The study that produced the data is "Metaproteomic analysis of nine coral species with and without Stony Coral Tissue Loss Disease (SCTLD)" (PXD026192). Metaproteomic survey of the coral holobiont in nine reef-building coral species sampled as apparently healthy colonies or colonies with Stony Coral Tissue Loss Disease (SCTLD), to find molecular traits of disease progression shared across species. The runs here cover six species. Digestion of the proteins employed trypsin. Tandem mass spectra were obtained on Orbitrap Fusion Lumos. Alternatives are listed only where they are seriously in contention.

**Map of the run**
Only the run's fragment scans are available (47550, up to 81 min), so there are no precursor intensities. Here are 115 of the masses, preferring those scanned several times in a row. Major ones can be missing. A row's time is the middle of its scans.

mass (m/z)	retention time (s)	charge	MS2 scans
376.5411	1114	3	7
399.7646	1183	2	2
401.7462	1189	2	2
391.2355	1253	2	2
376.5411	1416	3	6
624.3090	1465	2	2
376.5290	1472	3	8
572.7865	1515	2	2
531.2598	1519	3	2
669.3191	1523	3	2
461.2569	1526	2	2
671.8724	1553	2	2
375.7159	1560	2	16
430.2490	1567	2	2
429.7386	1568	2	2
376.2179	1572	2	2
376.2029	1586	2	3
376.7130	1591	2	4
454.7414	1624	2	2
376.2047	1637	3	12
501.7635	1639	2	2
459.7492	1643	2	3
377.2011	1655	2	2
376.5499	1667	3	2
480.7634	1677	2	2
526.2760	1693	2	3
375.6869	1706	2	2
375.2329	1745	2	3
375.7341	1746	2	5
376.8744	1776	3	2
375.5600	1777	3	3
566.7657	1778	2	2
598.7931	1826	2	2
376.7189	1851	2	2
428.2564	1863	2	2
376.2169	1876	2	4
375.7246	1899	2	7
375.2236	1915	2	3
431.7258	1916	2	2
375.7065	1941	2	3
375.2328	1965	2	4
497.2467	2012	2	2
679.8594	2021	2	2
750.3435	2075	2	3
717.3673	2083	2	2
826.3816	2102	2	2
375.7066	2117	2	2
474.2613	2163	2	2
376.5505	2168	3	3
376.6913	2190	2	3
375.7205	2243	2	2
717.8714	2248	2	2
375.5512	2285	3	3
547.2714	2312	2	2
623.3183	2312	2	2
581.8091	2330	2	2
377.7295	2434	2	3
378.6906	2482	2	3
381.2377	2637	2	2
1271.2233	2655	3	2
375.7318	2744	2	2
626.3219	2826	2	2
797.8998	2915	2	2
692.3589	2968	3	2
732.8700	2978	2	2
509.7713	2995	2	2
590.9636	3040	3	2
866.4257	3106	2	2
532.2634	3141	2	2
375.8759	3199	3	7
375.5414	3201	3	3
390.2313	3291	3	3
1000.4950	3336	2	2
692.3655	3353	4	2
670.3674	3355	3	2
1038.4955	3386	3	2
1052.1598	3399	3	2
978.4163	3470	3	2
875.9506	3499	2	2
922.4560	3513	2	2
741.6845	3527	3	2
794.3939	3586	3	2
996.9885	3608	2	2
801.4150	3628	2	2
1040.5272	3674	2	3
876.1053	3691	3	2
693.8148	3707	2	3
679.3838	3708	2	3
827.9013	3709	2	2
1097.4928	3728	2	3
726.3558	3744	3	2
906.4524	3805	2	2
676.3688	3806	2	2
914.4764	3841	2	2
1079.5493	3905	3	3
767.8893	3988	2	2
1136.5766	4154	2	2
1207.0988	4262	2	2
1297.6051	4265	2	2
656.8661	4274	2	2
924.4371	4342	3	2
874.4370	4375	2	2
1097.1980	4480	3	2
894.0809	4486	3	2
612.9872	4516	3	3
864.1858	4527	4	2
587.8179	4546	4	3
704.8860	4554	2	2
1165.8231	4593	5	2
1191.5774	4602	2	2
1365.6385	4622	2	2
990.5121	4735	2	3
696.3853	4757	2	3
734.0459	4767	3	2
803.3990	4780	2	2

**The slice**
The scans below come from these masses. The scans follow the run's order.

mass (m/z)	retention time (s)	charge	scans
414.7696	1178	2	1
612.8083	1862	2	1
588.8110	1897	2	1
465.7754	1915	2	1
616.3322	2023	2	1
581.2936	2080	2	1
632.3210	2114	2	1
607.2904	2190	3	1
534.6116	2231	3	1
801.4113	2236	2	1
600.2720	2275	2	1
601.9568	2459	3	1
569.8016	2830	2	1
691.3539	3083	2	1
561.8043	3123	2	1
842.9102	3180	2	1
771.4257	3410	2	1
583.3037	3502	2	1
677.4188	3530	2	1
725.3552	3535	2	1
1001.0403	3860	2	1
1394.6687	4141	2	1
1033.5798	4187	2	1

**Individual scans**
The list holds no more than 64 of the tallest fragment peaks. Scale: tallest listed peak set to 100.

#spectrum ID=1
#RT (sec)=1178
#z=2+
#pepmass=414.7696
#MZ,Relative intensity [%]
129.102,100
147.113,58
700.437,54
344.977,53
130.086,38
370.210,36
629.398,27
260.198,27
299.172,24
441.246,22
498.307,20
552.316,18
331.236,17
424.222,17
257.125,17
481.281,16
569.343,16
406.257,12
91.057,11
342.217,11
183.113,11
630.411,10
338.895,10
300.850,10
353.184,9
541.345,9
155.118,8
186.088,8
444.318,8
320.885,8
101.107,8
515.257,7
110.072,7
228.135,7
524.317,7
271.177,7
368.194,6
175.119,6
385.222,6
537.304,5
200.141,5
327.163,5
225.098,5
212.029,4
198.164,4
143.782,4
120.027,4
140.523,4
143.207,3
Suggested sequence: KAANLAIK
Conf.: 99%
Peak identities:
101.107	a1
129.102	y1-H2O
130.086	y1-NH3
147.113	y1
183.113	b2-NH3
186.088	int(AN)
200.141	b2
228.135	int(NL)
257.125	int(AAN)
260.198	y2
271.177	b3
299.172	int(ANL)
331.236	y3
368.194	b4-NH3
370.210	int(AANL)
385.222	b4
406.257	p-NH3^2+
444.318	y4
481.281	b5-NH3
498.307	b5
541.345	a6
552.316	b6-NH3
569.343	b6
629.398	y6
700.437	y7

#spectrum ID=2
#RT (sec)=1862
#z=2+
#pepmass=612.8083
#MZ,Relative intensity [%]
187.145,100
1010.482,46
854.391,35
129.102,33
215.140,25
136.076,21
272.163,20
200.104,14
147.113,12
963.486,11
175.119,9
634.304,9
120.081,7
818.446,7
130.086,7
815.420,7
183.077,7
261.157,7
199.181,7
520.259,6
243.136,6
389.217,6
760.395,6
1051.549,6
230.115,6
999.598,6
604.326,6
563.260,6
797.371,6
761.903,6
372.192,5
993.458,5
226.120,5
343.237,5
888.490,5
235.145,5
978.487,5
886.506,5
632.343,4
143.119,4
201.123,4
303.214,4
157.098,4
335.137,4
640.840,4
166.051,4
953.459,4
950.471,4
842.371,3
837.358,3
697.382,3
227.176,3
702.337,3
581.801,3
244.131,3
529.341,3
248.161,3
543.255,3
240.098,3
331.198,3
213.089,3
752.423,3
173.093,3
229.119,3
Suggested sequence: TIGVGYNMQNK
Conf.: 99%
Peak identities:
129.102	y1-H2O
130.086	y1-NH3
136.076	immonium Y
147.113	y1
157.098	int(GV)
187.145	a2
215.140	b2
244.131	y2-NH3
261.157	y2
272.163	b3
335.137	int(GYN)
372.192	y3-NH3
389.217	y3
520.259	y4
634.304	y5
797.371	y6
837.358	y7-NH3
854.391	y7
953.459	y8
993.458	y9-NH3
1010.482	y9

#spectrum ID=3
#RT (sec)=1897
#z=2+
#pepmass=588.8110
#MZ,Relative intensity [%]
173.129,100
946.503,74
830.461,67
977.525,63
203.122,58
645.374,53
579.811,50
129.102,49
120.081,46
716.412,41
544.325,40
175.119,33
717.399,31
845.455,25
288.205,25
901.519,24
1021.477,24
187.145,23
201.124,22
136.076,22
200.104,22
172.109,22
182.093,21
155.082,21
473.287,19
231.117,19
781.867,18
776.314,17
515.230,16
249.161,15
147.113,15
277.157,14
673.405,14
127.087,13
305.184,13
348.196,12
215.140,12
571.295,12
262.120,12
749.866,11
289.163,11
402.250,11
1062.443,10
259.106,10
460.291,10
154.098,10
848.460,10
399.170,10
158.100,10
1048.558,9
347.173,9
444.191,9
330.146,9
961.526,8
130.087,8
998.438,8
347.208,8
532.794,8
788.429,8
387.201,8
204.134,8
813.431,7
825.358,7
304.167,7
Suggested sequence: MVTGDNVITAR
Conf.: 90%
Peak identities:
175.119	y1
203.122	a2
231.117	b2
304.167	a3
347.208	y3
460.291	y4
579.811	p-H2O^2+
673.405	y6
788.429	y7
845.455	y8
946.503	y9

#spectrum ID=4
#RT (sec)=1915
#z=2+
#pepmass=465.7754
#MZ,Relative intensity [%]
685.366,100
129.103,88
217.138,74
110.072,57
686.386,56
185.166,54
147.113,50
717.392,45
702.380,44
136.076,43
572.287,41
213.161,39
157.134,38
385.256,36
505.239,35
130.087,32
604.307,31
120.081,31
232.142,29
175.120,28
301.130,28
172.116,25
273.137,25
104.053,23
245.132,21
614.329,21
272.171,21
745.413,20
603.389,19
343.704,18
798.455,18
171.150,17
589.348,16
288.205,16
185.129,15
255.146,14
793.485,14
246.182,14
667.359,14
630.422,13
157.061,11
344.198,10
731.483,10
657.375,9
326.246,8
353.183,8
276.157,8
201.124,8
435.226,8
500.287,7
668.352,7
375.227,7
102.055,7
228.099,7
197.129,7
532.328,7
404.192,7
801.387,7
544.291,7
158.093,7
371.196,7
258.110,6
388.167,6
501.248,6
Suggested sequence: HYSIALVK
Conf.: 99%
Peak identities:
110.072	immonium H
129.103	y1-H2O
130.087	y1-NH3
136.076	immonium Y
147.113	y1
246.182	y2
273.137	a2
301.130	b2
388.167	b3
435.226	int(YSIA)
501.248	b4
544.291	a5
572.287	b5
630.422	y6
657.375	a6
667.359	b6-H2O
685.366	b6
793.485	y7

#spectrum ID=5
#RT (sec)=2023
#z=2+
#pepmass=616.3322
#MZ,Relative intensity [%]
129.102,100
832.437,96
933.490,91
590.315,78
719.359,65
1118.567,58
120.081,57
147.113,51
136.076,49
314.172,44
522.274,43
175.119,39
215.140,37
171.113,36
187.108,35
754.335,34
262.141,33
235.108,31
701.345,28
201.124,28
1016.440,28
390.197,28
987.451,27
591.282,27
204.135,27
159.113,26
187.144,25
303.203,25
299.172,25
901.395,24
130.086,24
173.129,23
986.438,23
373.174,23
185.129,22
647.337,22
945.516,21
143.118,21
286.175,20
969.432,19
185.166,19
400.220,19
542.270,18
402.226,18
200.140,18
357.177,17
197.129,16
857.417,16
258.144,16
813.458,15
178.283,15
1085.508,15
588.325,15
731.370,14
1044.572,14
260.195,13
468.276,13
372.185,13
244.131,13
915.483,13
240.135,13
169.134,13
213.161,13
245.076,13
Suggested sequence: LGQTLESLQN(deam)K
Conf.: 99%
Peak identities:
129.102	y1-H2O
130.086	y1-NH3
143.118	a2
147.113	y1
171.113	b2
244.131	y2-H2O
262.141	y2
299.172	b3
357.177	int(LQN(deam))
372.185	y3-H2O
373.174	y3-NH3
390.197	y3
400.220	b4
522.274	y9-H2O^2+
590.315	y5
701.345	y6-H2O
719.359	y6
832.437	y7
915.483	y8-H2O
933.490	y8
1118.567	y10

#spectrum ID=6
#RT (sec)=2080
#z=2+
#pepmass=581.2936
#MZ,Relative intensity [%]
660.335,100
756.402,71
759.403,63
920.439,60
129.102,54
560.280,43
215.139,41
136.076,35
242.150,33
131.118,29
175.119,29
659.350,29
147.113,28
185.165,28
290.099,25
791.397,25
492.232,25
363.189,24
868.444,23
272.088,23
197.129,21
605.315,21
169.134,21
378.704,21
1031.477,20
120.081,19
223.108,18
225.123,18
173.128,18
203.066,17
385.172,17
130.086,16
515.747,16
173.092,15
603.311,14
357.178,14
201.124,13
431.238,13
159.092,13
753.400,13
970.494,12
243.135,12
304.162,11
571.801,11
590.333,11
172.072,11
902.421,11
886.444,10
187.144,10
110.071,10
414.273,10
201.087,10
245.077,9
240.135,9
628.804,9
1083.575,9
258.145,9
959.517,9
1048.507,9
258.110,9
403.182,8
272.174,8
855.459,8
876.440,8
Suggested sequence: LQEWIESEK
Conf.: 99%
Peak identities:
129.102	y1-H2O
130.086	y1-NH3
147.113	y1
159.092	immonium W
225.123	b2-NH3
242.150	b2
258.145	y2-H2O
363.189	y3
492.232	y4
515.747	y8-H2O^2+
605.315	y5
791.397	y6
886.444	b7
902.421	y7-H2O
920.439	y7
1031.477	y8-NH3
1048.507	y8

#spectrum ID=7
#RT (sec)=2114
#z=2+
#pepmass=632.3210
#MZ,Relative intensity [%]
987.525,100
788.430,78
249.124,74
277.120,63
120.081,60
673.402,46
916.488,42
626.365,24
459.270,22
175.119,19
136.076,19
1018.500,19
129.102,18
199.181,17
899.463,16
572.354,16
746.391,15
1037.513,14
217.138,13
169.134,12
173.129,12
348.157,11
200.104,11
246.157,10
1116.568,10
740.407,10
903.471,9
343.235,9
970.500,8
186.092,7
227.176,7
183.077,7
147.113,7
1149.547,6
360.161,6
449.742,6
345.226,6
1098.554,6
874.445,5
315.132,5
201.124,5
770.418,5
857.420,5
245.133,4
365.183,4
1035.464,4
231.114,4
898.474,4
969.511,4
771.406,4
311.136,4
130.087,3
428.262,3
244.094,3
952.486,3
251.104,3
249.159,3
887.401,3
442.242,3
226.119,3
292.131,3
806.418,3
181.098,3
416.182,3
Suggested sequence: IMDYNPTGPVR with an M+1 precursor
Conf.: 90%
Peak identities:
136.076	immonium Y
175.119	y1
217.138	a2
245.133	b2
360.161	b3
428.262	y4
626.365	y6
740.407	y7
903.471	y8
1018.500	y9
1149.547	y10

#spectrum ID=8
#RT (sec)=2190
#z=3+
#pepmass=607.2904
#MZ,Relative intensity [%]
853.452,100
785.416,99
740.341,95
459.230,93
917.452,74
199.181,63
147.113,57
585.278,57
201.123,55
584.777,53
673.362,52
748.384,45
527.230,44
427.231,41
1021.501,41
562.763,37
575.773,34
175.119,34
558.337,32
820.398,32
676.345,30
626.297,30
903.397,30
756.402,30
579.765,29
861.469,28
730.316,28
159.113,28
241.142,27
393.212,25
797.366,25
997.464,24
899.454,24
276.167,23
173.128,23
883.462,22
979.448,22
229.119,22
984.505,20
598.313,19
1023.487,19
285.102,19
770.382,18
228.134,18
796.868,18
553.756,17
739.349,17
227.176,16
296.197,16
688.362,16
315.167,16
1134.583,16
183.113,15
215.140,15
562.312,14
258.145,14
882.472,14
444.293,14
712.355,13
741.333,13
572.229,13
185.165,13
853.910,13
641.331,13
Suggested sequence: HM(ox)LEVNYPM(ox)DNGIVR
Conf.: 98%
Peak identities:
175.119	y1
285.102	b2
427.231	y8-CH4SO^2+
444.293	y4
459.230	y8^2+
527.230	b4
558.337	y5
626.297	b5
673.362	y6
676.345	b6-CH4SO
740.341	b6
756.402	y7-CH4SO
820.398	y7
853.452	y8-CH4SO
903.397	b7
917.452	y8

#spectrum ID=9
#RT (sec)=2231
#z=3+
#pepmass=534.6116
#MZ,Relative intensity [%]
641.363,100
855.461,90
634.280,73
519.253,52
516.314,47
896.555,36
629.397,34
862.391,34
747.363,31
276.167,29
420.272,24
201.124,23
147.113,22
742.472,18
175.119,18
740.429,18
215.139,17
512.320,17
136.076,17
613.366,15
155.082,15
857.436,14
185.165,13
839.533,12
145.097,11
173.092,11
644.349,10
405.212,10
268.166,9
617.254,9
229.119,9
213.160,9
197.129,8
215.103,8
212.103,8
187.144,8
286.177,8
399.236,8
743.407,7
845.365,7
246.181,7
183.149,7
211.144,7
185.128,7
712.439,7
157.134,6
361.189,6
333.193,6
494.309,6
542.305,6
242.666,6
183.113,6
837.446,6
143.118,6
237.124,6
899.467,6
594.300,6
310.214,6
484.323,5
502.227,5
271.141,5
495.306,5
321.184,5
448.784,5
Suggested sequence: VR(me)ELEVDLDNETR
Conf.: 45%
Runners-up: VRE(me)LEVDLDNETR (45%)
These differ only in where the modification sits.
Peak identities under the best match:
175.119	y1
201.124	int(EV-CO)
215.103	int(VD)
229.119	int(EV)
276.167	y2
321.184	b5^2+
399.236	b3
405.212	y3
484.323	a4
494.309	b4-H2O
502.227	y4-NH3
512.320	b4
519.253	y4
613.366	a5
617.254	y5-NH3
634.280	y5
641.363	b5
712.439	a6
740.429	b6
747.363	y6
837.446	b7-H2O
845.365	y7-NH3
855.461	b7
862.391	y7

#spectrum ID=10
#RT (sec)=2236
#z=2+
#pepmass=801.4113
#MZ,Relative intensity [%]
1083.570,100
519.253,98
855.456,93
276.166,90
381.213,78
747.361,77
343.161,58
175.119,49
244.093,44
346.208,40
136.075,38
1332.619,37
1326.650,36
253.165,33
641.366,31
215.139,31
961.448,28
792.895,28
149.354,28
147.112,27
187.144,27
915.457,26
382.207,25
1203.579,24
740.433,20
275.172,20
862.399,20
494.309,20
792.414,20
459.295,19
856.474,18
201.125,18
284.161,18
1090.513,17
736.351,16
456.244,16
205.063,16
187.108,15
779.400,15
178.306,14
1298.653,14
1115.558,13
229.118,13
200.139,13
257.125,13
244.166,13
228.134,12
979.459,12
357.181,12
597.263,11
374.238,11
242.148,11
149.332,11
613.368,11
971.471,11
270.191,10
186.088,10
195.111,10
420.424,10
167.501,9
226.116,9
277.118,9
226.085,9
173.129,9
Suggested sequence: VR(me)ELEVDLDNETR
Conf.: 90%
Peak identities:
175.119	y1
201.125	int(EV-CO)
229.118	int(EV)
244.093	int(NE)
253.165	b2-NH3
270.191	b2
276.166	y2
343.161	int(LDN)
382.207	b3-NH3
494.309	b4-H2O
519.253	y4
613.368	a5
641.366	b5
740.433	b6
747.361	y6
792.414	p-H2O^2+
792.895	p-NH3^2+
855.456	b7
862.399	y7
961.448	y8
1083.570	b9
1090.513	y9
1203.579	y10
1298.653	a11
1326.650	b11
1332.619	y11

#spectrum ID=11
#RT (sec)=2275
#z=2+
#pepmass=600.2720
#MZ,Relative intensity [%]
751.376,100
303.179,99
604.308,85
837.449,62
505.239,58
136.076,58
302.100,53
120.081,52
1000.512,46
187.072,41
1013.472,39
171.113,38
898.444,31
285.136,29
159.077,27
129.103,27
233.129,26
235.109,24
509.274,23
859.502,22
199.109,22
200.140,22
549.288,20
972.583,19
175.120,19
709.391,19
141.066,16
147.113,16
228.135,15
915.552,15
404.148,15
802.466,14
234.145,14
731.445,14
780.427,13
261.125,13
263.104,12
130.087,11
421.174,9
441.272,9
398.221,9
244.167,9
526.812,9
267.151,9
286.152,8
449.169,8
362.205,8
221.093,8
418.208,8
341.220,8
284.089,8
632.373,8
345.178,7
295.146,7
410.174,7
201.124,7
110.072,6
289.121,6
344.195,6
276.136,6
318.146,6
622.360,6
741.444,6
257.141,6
Suggested sequence: GQ(deam)DFFVSDQR
Conf.: 98%
Peak identities:
120.081	immonium F
159.077	a2
175.120	y1
187.072	b2
235.109	int(DF-CO)
263.104	int(DF)
267.151	int(FF-CO)
284.089	b3-H2O
286.152	y2-NH3
295.146	int(FF)
302.100	b3
303.179	y2
410.174	int(DFF)
418.208	y3
421.174	a4
449.169	b4
505.239	y4
604.308	y5
751.376	y6
898.444	y7
1013.472	y8

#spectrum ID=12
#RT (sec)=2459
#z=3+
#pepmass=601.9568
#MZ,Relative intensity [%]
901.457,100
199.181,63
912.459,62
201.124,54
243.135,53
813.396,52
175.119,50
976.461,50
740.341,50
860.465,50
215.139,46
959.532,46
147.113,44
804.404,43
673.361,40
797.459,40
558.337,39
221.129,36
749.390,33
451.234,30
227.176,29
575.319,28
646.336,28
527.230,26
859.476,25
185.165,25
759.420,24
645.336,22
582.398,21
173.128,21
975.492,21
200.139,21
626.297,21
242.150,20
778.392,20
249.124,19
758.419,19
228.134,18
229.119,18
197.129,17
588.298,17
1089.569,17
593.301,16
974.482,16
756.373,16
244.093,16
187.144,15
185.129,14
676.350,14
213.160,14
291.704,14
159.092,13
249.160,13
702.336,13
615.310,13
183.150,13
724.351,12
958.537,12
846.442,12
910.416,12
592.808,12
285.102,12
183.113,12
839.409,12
Compared with scan 8, the neutral mass is about 16.00 Da lighter. Shared peaks include that scan's b2, b4, b5, b6, y1, y5 and y6. Moved by the same mass, divided by the ion's charge: that scan's y7 to 804.404, y8 to 901.457, y8^2+ to 451.234.
Suggested sequence: HM(ox)LEVNYPMDNGIVR
Conf.: 98%
Peak identities:
175.119	y1
285.102	b2
451.234	y8^2+
527.230	b4
558.337	y5
626.297	b5
673.361	y6
740.341	b6
804.404	y7
839.409	b7-CH4SO
901.457	y8

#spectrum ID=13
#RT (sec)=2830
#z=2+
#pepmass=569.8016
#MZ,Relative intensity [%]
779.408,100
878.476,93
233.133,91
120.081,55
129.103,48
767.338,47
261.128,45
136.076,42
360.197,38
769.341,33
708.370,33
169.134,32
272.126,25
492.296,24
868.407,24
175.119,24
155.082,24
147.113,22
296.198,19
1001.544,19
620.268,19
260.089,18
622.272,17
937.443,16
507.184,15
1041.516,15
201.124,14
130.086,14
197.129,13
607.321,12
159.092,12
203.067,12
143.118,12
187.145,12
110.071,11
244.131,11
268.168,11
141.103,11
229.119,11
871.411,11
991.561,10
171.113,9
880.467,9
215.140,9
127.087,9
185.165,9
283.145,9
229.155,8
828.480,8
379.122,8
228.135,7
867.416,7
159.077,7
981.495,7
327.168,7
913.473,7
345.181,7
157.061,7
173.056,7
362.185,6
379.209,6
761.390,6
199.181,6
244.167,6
Suggested sequence: M(ox)LVATN(deam)LFGR
Conf.: 99%
Peak identities:
120.081	immonium F
143.118	int(VA-CO)
171.113	int(VA)
175.119	y1
197.129	b2-CH4SO
201.124	int(N(deam)L-CO)
229.119	int(N(deam)L)
233.133	a2
261.128	b2
296.198	b3-CH4SO
360.197	b3
362.185	y3-NH3
379.209	y3
492.296	y4
607.321	y5
708.370	y6
761.390	y7-H2O
779.408	y7
878.476	y8
991.561	y9

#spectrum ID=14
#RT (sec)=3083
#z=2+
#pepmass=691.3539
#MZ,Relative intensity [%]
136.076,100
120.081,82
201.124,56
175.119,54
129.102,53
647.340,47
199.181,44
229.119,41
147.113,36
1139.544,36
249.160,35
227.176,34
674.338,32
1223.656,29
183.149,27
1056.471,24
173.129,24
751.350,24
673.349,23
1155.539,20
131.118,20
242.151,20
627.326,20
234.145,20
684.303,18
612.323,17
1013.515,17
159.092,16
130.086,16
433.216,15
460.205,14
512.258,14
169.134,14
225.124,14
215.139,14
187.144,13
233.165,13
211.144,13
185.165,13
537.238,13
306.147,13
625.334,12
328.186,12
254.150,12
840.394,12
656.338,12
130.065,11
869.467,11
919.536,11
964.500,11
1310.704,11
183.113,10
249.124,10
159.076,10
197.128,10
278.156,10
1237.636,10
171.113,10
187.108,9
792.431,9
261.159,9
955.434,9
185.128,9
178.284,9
Suggested sequence: LIVTDGVFSMDGK
Conf.: 99%
Peak identities:
120.081	immonium F
129.102	y1-H2O
130.086	y1-NH3
147.113	y1
187.108	y2-NH3
199.181	a2
227.176	b2
537.238	y5
684.303	y6
840.394	y8
1056.471	y10
1155.539	y11

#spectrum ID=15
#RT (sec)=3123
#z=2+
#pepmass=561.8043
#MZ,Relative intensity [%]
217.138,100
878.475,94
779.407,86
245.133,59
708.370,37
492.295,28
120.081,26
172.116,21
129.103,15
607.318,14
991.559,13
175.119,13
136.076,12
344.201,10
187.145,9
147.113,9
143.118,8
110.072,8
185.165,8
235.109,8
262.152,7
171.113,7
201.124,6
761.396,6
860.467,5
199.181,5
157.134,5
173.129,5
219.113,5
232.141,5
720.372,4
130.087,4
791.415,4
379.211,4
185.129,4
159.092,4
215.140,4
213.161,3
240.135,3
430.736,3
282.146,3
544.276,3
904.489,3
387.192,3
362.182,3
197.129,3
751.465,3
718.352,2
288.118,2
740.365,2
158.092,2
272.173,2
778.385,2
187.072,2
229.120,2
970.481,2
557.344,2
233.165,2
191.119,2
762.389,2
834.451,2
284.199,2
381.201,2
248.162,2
Against scan 13, the neutral mass is about 15.99 Da lighter. Recurring here: scan 13's y1, y3, y4, y5, y6, y7, y8 and y9. Shifted by that mass: scan 13's b2 to 245.133, b3 to 344.201.
Suggested sequence: MLVATN(deam)LFGR
Conf.: 99%
Peak identities:
120.081	immonium F
143.118	int(VA-CO)
158.092	y1-NH3
171.113	int(VA)
175.119	y1
185.165	int(LV-CO)
201.124	int(N(deam)L-CO)
213.161	int(LV)
217.138	a2
229.120	int(N(deam)L)
232.141	y2
245.133	b2
284.199	int(LVA)
288.118	int(ATN(deam))
344.201	b3
362.182	y3-NH3
379.211	y3
381.201	y7-H2O^2+
387.192	int(VATN(deam))
430.736	y8-H2O^2+
492.295	y4
607.318	y5
708.370	y6
761.396	y7-H2O
779.407	y7
860.467	y8-H2O
878.475	y8
991.559	y9

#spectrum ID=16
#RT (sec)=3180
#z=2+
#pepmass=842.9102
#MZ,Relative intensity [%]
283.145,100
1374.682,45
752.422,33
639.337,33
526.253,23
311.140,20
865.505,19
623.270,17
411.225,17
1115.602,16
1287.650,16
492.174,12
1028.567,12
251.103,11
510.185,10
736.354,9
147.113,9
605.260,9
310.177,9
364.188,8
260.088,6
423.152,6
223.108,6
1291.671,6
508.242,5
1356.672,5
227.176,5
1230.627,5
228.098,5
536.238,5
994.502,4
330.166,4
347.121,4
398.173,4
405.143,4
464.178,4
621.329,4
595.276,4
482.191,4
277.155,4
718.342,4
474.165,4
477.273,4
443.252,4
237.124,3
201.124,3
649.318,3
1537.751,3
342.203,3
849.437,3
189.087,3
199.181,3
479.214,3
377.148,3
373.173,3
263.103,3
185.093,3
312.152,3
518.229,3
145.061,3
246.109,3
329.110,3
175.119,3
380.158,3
Suggested sequence: FYSGDSYIILN(deam)TYK
Conf.: 99%
Peak identities:
145.061	int(SG)
147.113	y1
199.181	int(II-CO)
223.108	int(YS-CO)
227.176	int(II)
251.103	int(YS)
260.088	int(SGD)
277.155	int(YI)
283.145	a2
310.177	y2
311.140	b2
330.166	int(LN(deam)T)
342.203	int(ILN(deam))
347.121	int(SGDS)
364.188	int(SYI)
380.158	b3-H2O
398.173	b3
411.225	y3
423.152	int(YSGD)
443.252	int(ILN(deam)T)
477.273	int(SYII)
479.214	int(DSYI)
508.242	y4-H2O
526.253	y4
621.329	y5-H2O
639.337	y5
752.422	y6
865.505	y7
1028.567	y8
1115.602	y9
1230.627	y10
1287.650	y11
1356.672	y12-H2O
1374.682	y12
1537.751	y13

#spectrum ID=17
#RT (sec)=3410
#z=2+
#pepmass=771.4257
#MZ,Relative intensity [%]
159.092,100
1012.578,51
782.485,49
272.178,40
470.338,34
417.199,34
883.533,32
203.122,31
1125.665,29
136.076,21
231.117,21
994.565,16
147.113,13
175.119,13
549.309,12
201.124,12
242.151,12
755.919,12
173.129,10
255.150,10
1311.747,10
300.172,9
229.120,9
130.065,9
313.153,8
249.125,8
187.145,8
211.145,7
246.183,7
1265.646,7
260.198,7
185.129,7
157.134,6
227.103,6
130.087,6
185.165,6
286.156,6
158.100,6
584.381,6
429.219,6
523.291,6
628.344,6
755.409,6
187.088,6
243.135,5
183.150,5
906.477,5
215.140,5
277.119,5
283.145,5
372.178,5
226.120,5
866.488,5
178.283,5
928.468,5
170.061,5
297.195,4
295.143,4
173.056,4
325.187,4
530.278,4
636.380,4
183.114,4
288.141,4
Suggested sequence: MVWIETPTNPLLK
Conf.: 99%
Peak identities:
130.087	y1-NH3
147.113	y1
159.092	immonium W
183.150	int(PL-CO)
203.122	a2
211.145	int(PL)
215.140	int(IE-CO)
231.117	b2
243.135	int(IE)
260.198	y2
272.178	int(WI-CO)
286.156	int(VW)
295.143	int(PTN-H2O)
300.172	int(WI)
313.153	int(PTN)
325.187	int(NPL)
417.199	b3
429.219	int(WIE)
470.338	y4
523.291	int(PTNPL)
530.278	b4
584.381	y5
636.380	int(PTNPLL)
782.485	y7
883.533	y8
994.565	y9-H2O
1012.578	y9
1125.665	y10
1265.646	b11-NH3
1311.747	y11

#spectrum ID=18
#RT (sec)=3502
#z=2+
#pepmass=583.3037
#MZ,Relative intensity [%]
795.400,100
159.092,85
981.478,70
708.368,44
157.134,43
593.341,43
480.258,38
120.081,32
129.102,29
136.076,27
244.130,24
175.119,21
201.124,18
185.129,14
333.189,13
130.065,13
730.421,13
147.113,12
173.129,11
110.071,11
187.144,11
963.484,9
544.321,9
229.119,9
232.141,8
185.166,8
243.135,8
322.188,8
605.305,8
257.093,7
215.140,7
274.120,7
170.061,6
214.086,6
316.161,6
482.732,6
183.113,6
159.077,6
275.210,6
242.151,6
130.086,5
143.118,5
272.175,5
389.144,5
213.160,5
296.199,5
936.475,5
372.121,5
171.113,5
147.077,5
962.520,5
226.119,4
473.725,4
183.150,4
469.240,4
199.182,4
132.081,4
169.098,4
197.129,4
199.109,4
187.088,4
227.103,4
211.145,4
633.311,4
Suggested sequence: ALWSDIFTGR
Conf.: 99%
Peak identities:
120.081	immonium F
157.134	a2
159.077	int(TG)
159.092	immonium W
175.119	y1
185.129	b2
201.124	int(DI-CO)
229.119	int(DI)
232.141	y2
274.120	int(WS)
316.161	y3-NH3
333.189	y3
389.144	int(WSD)
480.258	y4
482.732	y8-NH3^2+
593.341	y5
708.368	y6
795.400	y7
981.478	y8

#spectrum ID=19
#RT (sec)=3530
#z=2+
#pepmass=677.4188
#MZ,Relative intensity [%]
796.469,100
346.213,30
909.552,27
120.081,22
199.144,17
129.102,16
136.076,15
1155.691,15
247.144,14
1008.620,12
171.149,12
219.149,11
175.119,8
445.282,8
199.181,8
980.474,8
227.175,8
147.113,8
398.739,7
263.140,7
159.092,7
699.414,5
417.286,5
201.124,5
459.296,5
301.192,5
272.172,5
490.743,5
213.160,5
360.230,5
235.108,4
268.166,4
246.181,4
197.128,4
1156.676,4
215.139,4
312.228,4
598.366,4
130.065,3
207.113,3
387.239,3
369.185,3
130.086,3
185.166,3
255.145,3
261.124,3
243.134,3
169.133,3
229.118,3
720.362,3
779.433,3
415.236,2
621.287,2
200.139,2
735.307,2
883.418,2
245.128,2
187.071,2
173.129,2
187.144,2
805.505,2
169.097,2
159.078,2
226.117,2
Suggested sequence: VVFVLPTVLNPR
Conf.: 99%
Peak identities:
120.081	immonium F
171.149	a2
173.129	int(TV-CO)
175.119	y1
185.166	int(VL-CO)
199.144	b2
201.124	int(TV)
213.160	int(VL)
219.149	int(VF-CO)
247.144	int(VF)
255.145	y2-NH3
272.172	y2
346.213	b3
360.230	int(FVL)
369.185	y3-NH3
398.739	y7^2+
417.286	a4
445.282	b4
459.296	int(VFVL)
598.366	y5
699.414	y6
796.469	y7
909.552	y8
1008.620	y9
1155.691	y10

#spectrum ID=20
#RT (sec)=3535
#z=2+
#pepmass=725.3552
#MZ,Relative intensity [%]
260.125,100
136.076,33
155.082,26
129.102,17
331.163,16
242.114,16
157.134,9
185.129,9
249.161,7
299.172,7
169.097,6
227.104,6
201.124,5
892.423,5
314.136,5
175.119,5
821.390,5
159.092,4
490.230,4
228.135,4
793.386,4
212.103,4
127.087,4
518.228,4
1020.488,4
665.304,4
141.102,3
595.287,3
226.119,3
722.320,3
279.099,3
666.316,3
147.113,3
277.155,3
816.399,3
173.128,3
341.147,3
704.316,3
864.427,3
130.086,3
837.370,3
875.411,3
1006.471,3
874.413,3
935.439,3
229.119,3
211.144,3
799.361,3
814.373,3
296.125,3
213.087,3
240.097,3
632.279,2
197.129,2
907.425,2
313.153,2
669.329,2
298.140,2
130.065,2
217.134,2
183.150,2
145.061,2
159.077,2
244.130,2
Suggested sequence: AINPESGFFGVAPGS
Conf.: 99%
Peak identities:
127.087	int(PG-CO)
141.102	int(AP-CO)
145.061	y2-H2O
155.082	int(PG)
157.134	a2
169.097	int(AP)
185.129	b2
212.103	int(NP)
226.119	int(APG)
227.104	int(PE)
228.135	int(IN)
242.114	y3-H2O
260.125	y3
296.125	int(PES-H2O)
299.172	b3
313.153	y4-H2O
314.136	int(PES)
331.163	y4
341.147	int(NPE)
518.228	int(PESGF)
669.329	b7
799.361	b8-NH3
816.399	b8
907.425	y10-H2O
1020.488	b10

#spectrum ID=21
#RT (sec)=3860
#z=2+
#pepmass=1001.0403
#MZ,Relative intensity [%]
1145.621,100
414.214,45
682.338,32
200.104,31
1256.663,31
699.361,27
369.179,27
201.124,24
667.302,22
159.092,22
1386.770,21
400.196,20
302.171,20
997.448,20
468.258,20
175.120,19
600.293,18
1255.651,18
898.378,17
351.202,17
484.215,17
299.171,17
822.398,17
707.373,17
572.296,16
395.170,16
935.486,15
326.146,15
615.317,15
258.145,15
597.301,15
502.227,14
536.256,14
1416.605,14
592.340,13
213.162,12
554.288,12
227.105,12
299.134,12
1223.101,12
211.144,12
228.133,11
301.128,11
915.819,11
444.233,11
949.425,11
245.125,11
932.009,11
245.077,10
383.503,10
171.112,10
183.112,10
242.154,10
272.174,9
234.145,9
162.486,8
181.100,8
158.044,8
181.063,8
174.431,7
Suggested sequence: AGGSASALLQPLLDN(deam)QIGFK
Conf.: 85%
Peak identities:
299.171	int(QIG)
326.146	b5-H2O
351.202	y3
484.215	b7-H2O
502.227	b7
592.340	y5
597.301	b8-H2O
615.317	b8
682.338	int(PLLDN(deam)Q)
707.373	y6
822.398	y7
935.486	y8
1145.621	y10
1255.651	y11-H2O
1256.663	y11-NH3
1386.770	y12

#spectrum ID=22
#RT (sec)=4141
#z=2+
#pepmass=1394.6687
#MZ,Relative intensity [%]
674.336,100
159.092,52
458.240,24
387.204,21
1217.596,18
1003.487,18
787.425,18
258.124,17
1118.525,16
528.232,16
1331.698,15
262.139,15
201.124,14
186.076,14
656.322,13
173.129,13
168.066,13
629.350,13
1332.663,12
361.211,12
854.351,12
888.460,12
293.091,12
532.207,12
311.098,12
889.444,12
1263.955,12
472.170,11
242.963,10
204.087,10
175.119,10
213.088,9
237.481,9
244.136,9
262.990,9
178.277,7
Suggested sequence: SIWAFGPDN(deam)SGPN(deam)ILVDDTLPSEVDK
Conf.: 50%
Runners-up: SIWAFGPDNSGPN(deam)ILVDDTLPSEVDK with an M+1 precursor (15%); SIWAFGPDN(deam)SGPNILVDDTLPSEVDK with an M+1 precursor (15%)
Deamidation and a 13C precursor both add about 1 Da.
Peak identities under the best match:
159.092	immonium W
173.129	a2
201.124	b2
213.088	int(PD)
258.124	int(WA)
262.139	y2
361.211	y3
387.204	b3
458.240	b4
472.170	int(PDN(deam)SG)
528.232	int(PSEVD)
656.322	y6-H2O
674.336	y6
787.425	y7
888.460	y8
1003.487	y9
1118.525	y10
1217.596	y11

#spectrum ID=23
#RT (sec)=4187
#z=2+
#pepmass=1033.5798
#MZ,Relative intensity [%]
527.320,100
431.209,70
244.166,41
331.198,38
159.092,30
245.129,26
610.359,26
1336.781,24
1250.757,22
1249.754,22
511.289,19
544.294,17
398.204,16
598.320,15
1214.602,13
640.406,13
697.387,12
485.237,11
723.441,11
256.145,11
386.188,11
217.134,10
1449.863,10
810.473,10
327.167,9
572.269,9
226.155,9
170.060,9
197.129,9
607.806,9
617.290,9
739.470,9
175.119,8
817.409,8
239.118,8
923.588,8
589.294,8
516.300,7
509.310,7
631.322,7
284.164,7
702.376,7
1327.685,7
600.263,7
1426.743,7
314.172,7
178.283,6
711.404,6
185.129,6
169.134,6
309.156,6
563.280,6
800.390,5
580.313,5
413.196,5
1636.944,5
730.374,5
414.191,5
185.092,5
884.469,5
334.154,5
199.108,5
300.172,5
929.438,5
Suggested sequence: WPFWLSPTQAIVIPVSPK
Conf.: 99%
Peak identities:
159.092	immonium W
169.134	int(PV-CO)
185.092	int(SP)
185.129	int(AI)
197.129	int(PV)
199.108	int(PT)
217.134	int(PF-CO)
226.155	y2-H2O
244.166	y2
245.129	int(PF)
256.145	a2
300.172	int(WL)
309.156	int(PTQ-H2O)
314.172	y3-NH3
327.167	int(PTQ)
331.198	y3
334.154	int(FW)
398.204	int(PTQA)
413.196	b3-H2O
431.209	b3
509.310	y5-H2O
511.289	int(PTQAI)
527.320	y5
544.294	int(PFWL)
589.294	a4
610.359	int(PTQAIV)
617.290	b4
631.322	int(PFWLS)
640.406	y6
702.376	a5
730.374	b5
739.470	y7
817.409	b6
923.588	y9
1214.602	b10
1249.754	y12
1250.757	y12 M+1
1327.685	b11
1336.781	y13
1426.743	b12
1449.863	y14

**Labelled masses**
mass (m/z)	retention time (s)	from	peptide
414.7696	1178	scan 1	KAANLAIK
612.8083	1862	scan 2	TIGVGYNMQNK
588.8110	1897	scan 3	MVTGDNVITAR
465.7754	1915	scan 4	HYSIALVK
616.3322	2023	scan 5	LGQTLESLQN(deam)K
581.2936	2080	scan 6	LQEWIESEK
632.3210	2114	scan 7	IMDYNPTGPVR with an M+1 precursor
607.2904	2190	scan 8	HM(ox)LEVNYPM(ox)DNGIVR
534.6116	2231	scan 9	VR(me)ELEVDLDNETR (site uncertain)
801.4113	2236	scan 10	VR(me)ELEVDLDNETR
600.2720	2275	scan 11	GQ(deam)DFFVSDQR
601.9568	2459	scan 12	HM(ox)LEVNYPMDNGIVR
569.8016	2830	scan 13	M(ox)LVATN(deam)LFGR
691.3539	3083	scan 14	LIVTDGVFSMDGK
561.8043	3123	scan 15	MLVATN(deam)LFGR
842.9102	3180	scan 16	FYSGDSYIILN(deam)TYK
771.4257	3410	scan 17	MVWIETPTNPLLK
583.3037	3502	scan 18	ALWSDIFTGR
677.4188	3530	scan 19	VVFVLPTVLNPR
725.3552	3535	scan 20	AINPESGFFGVAPGS
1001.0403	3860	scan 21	AGGSASALLQPLLDN(deam)QIGFK
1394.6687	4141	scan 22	SIWAFGPDN(deam)SGPN(deam)ILVDDTLPSEVDK (uncertain)
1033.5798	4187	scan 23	WPFWLSPTQAIVIPVSPK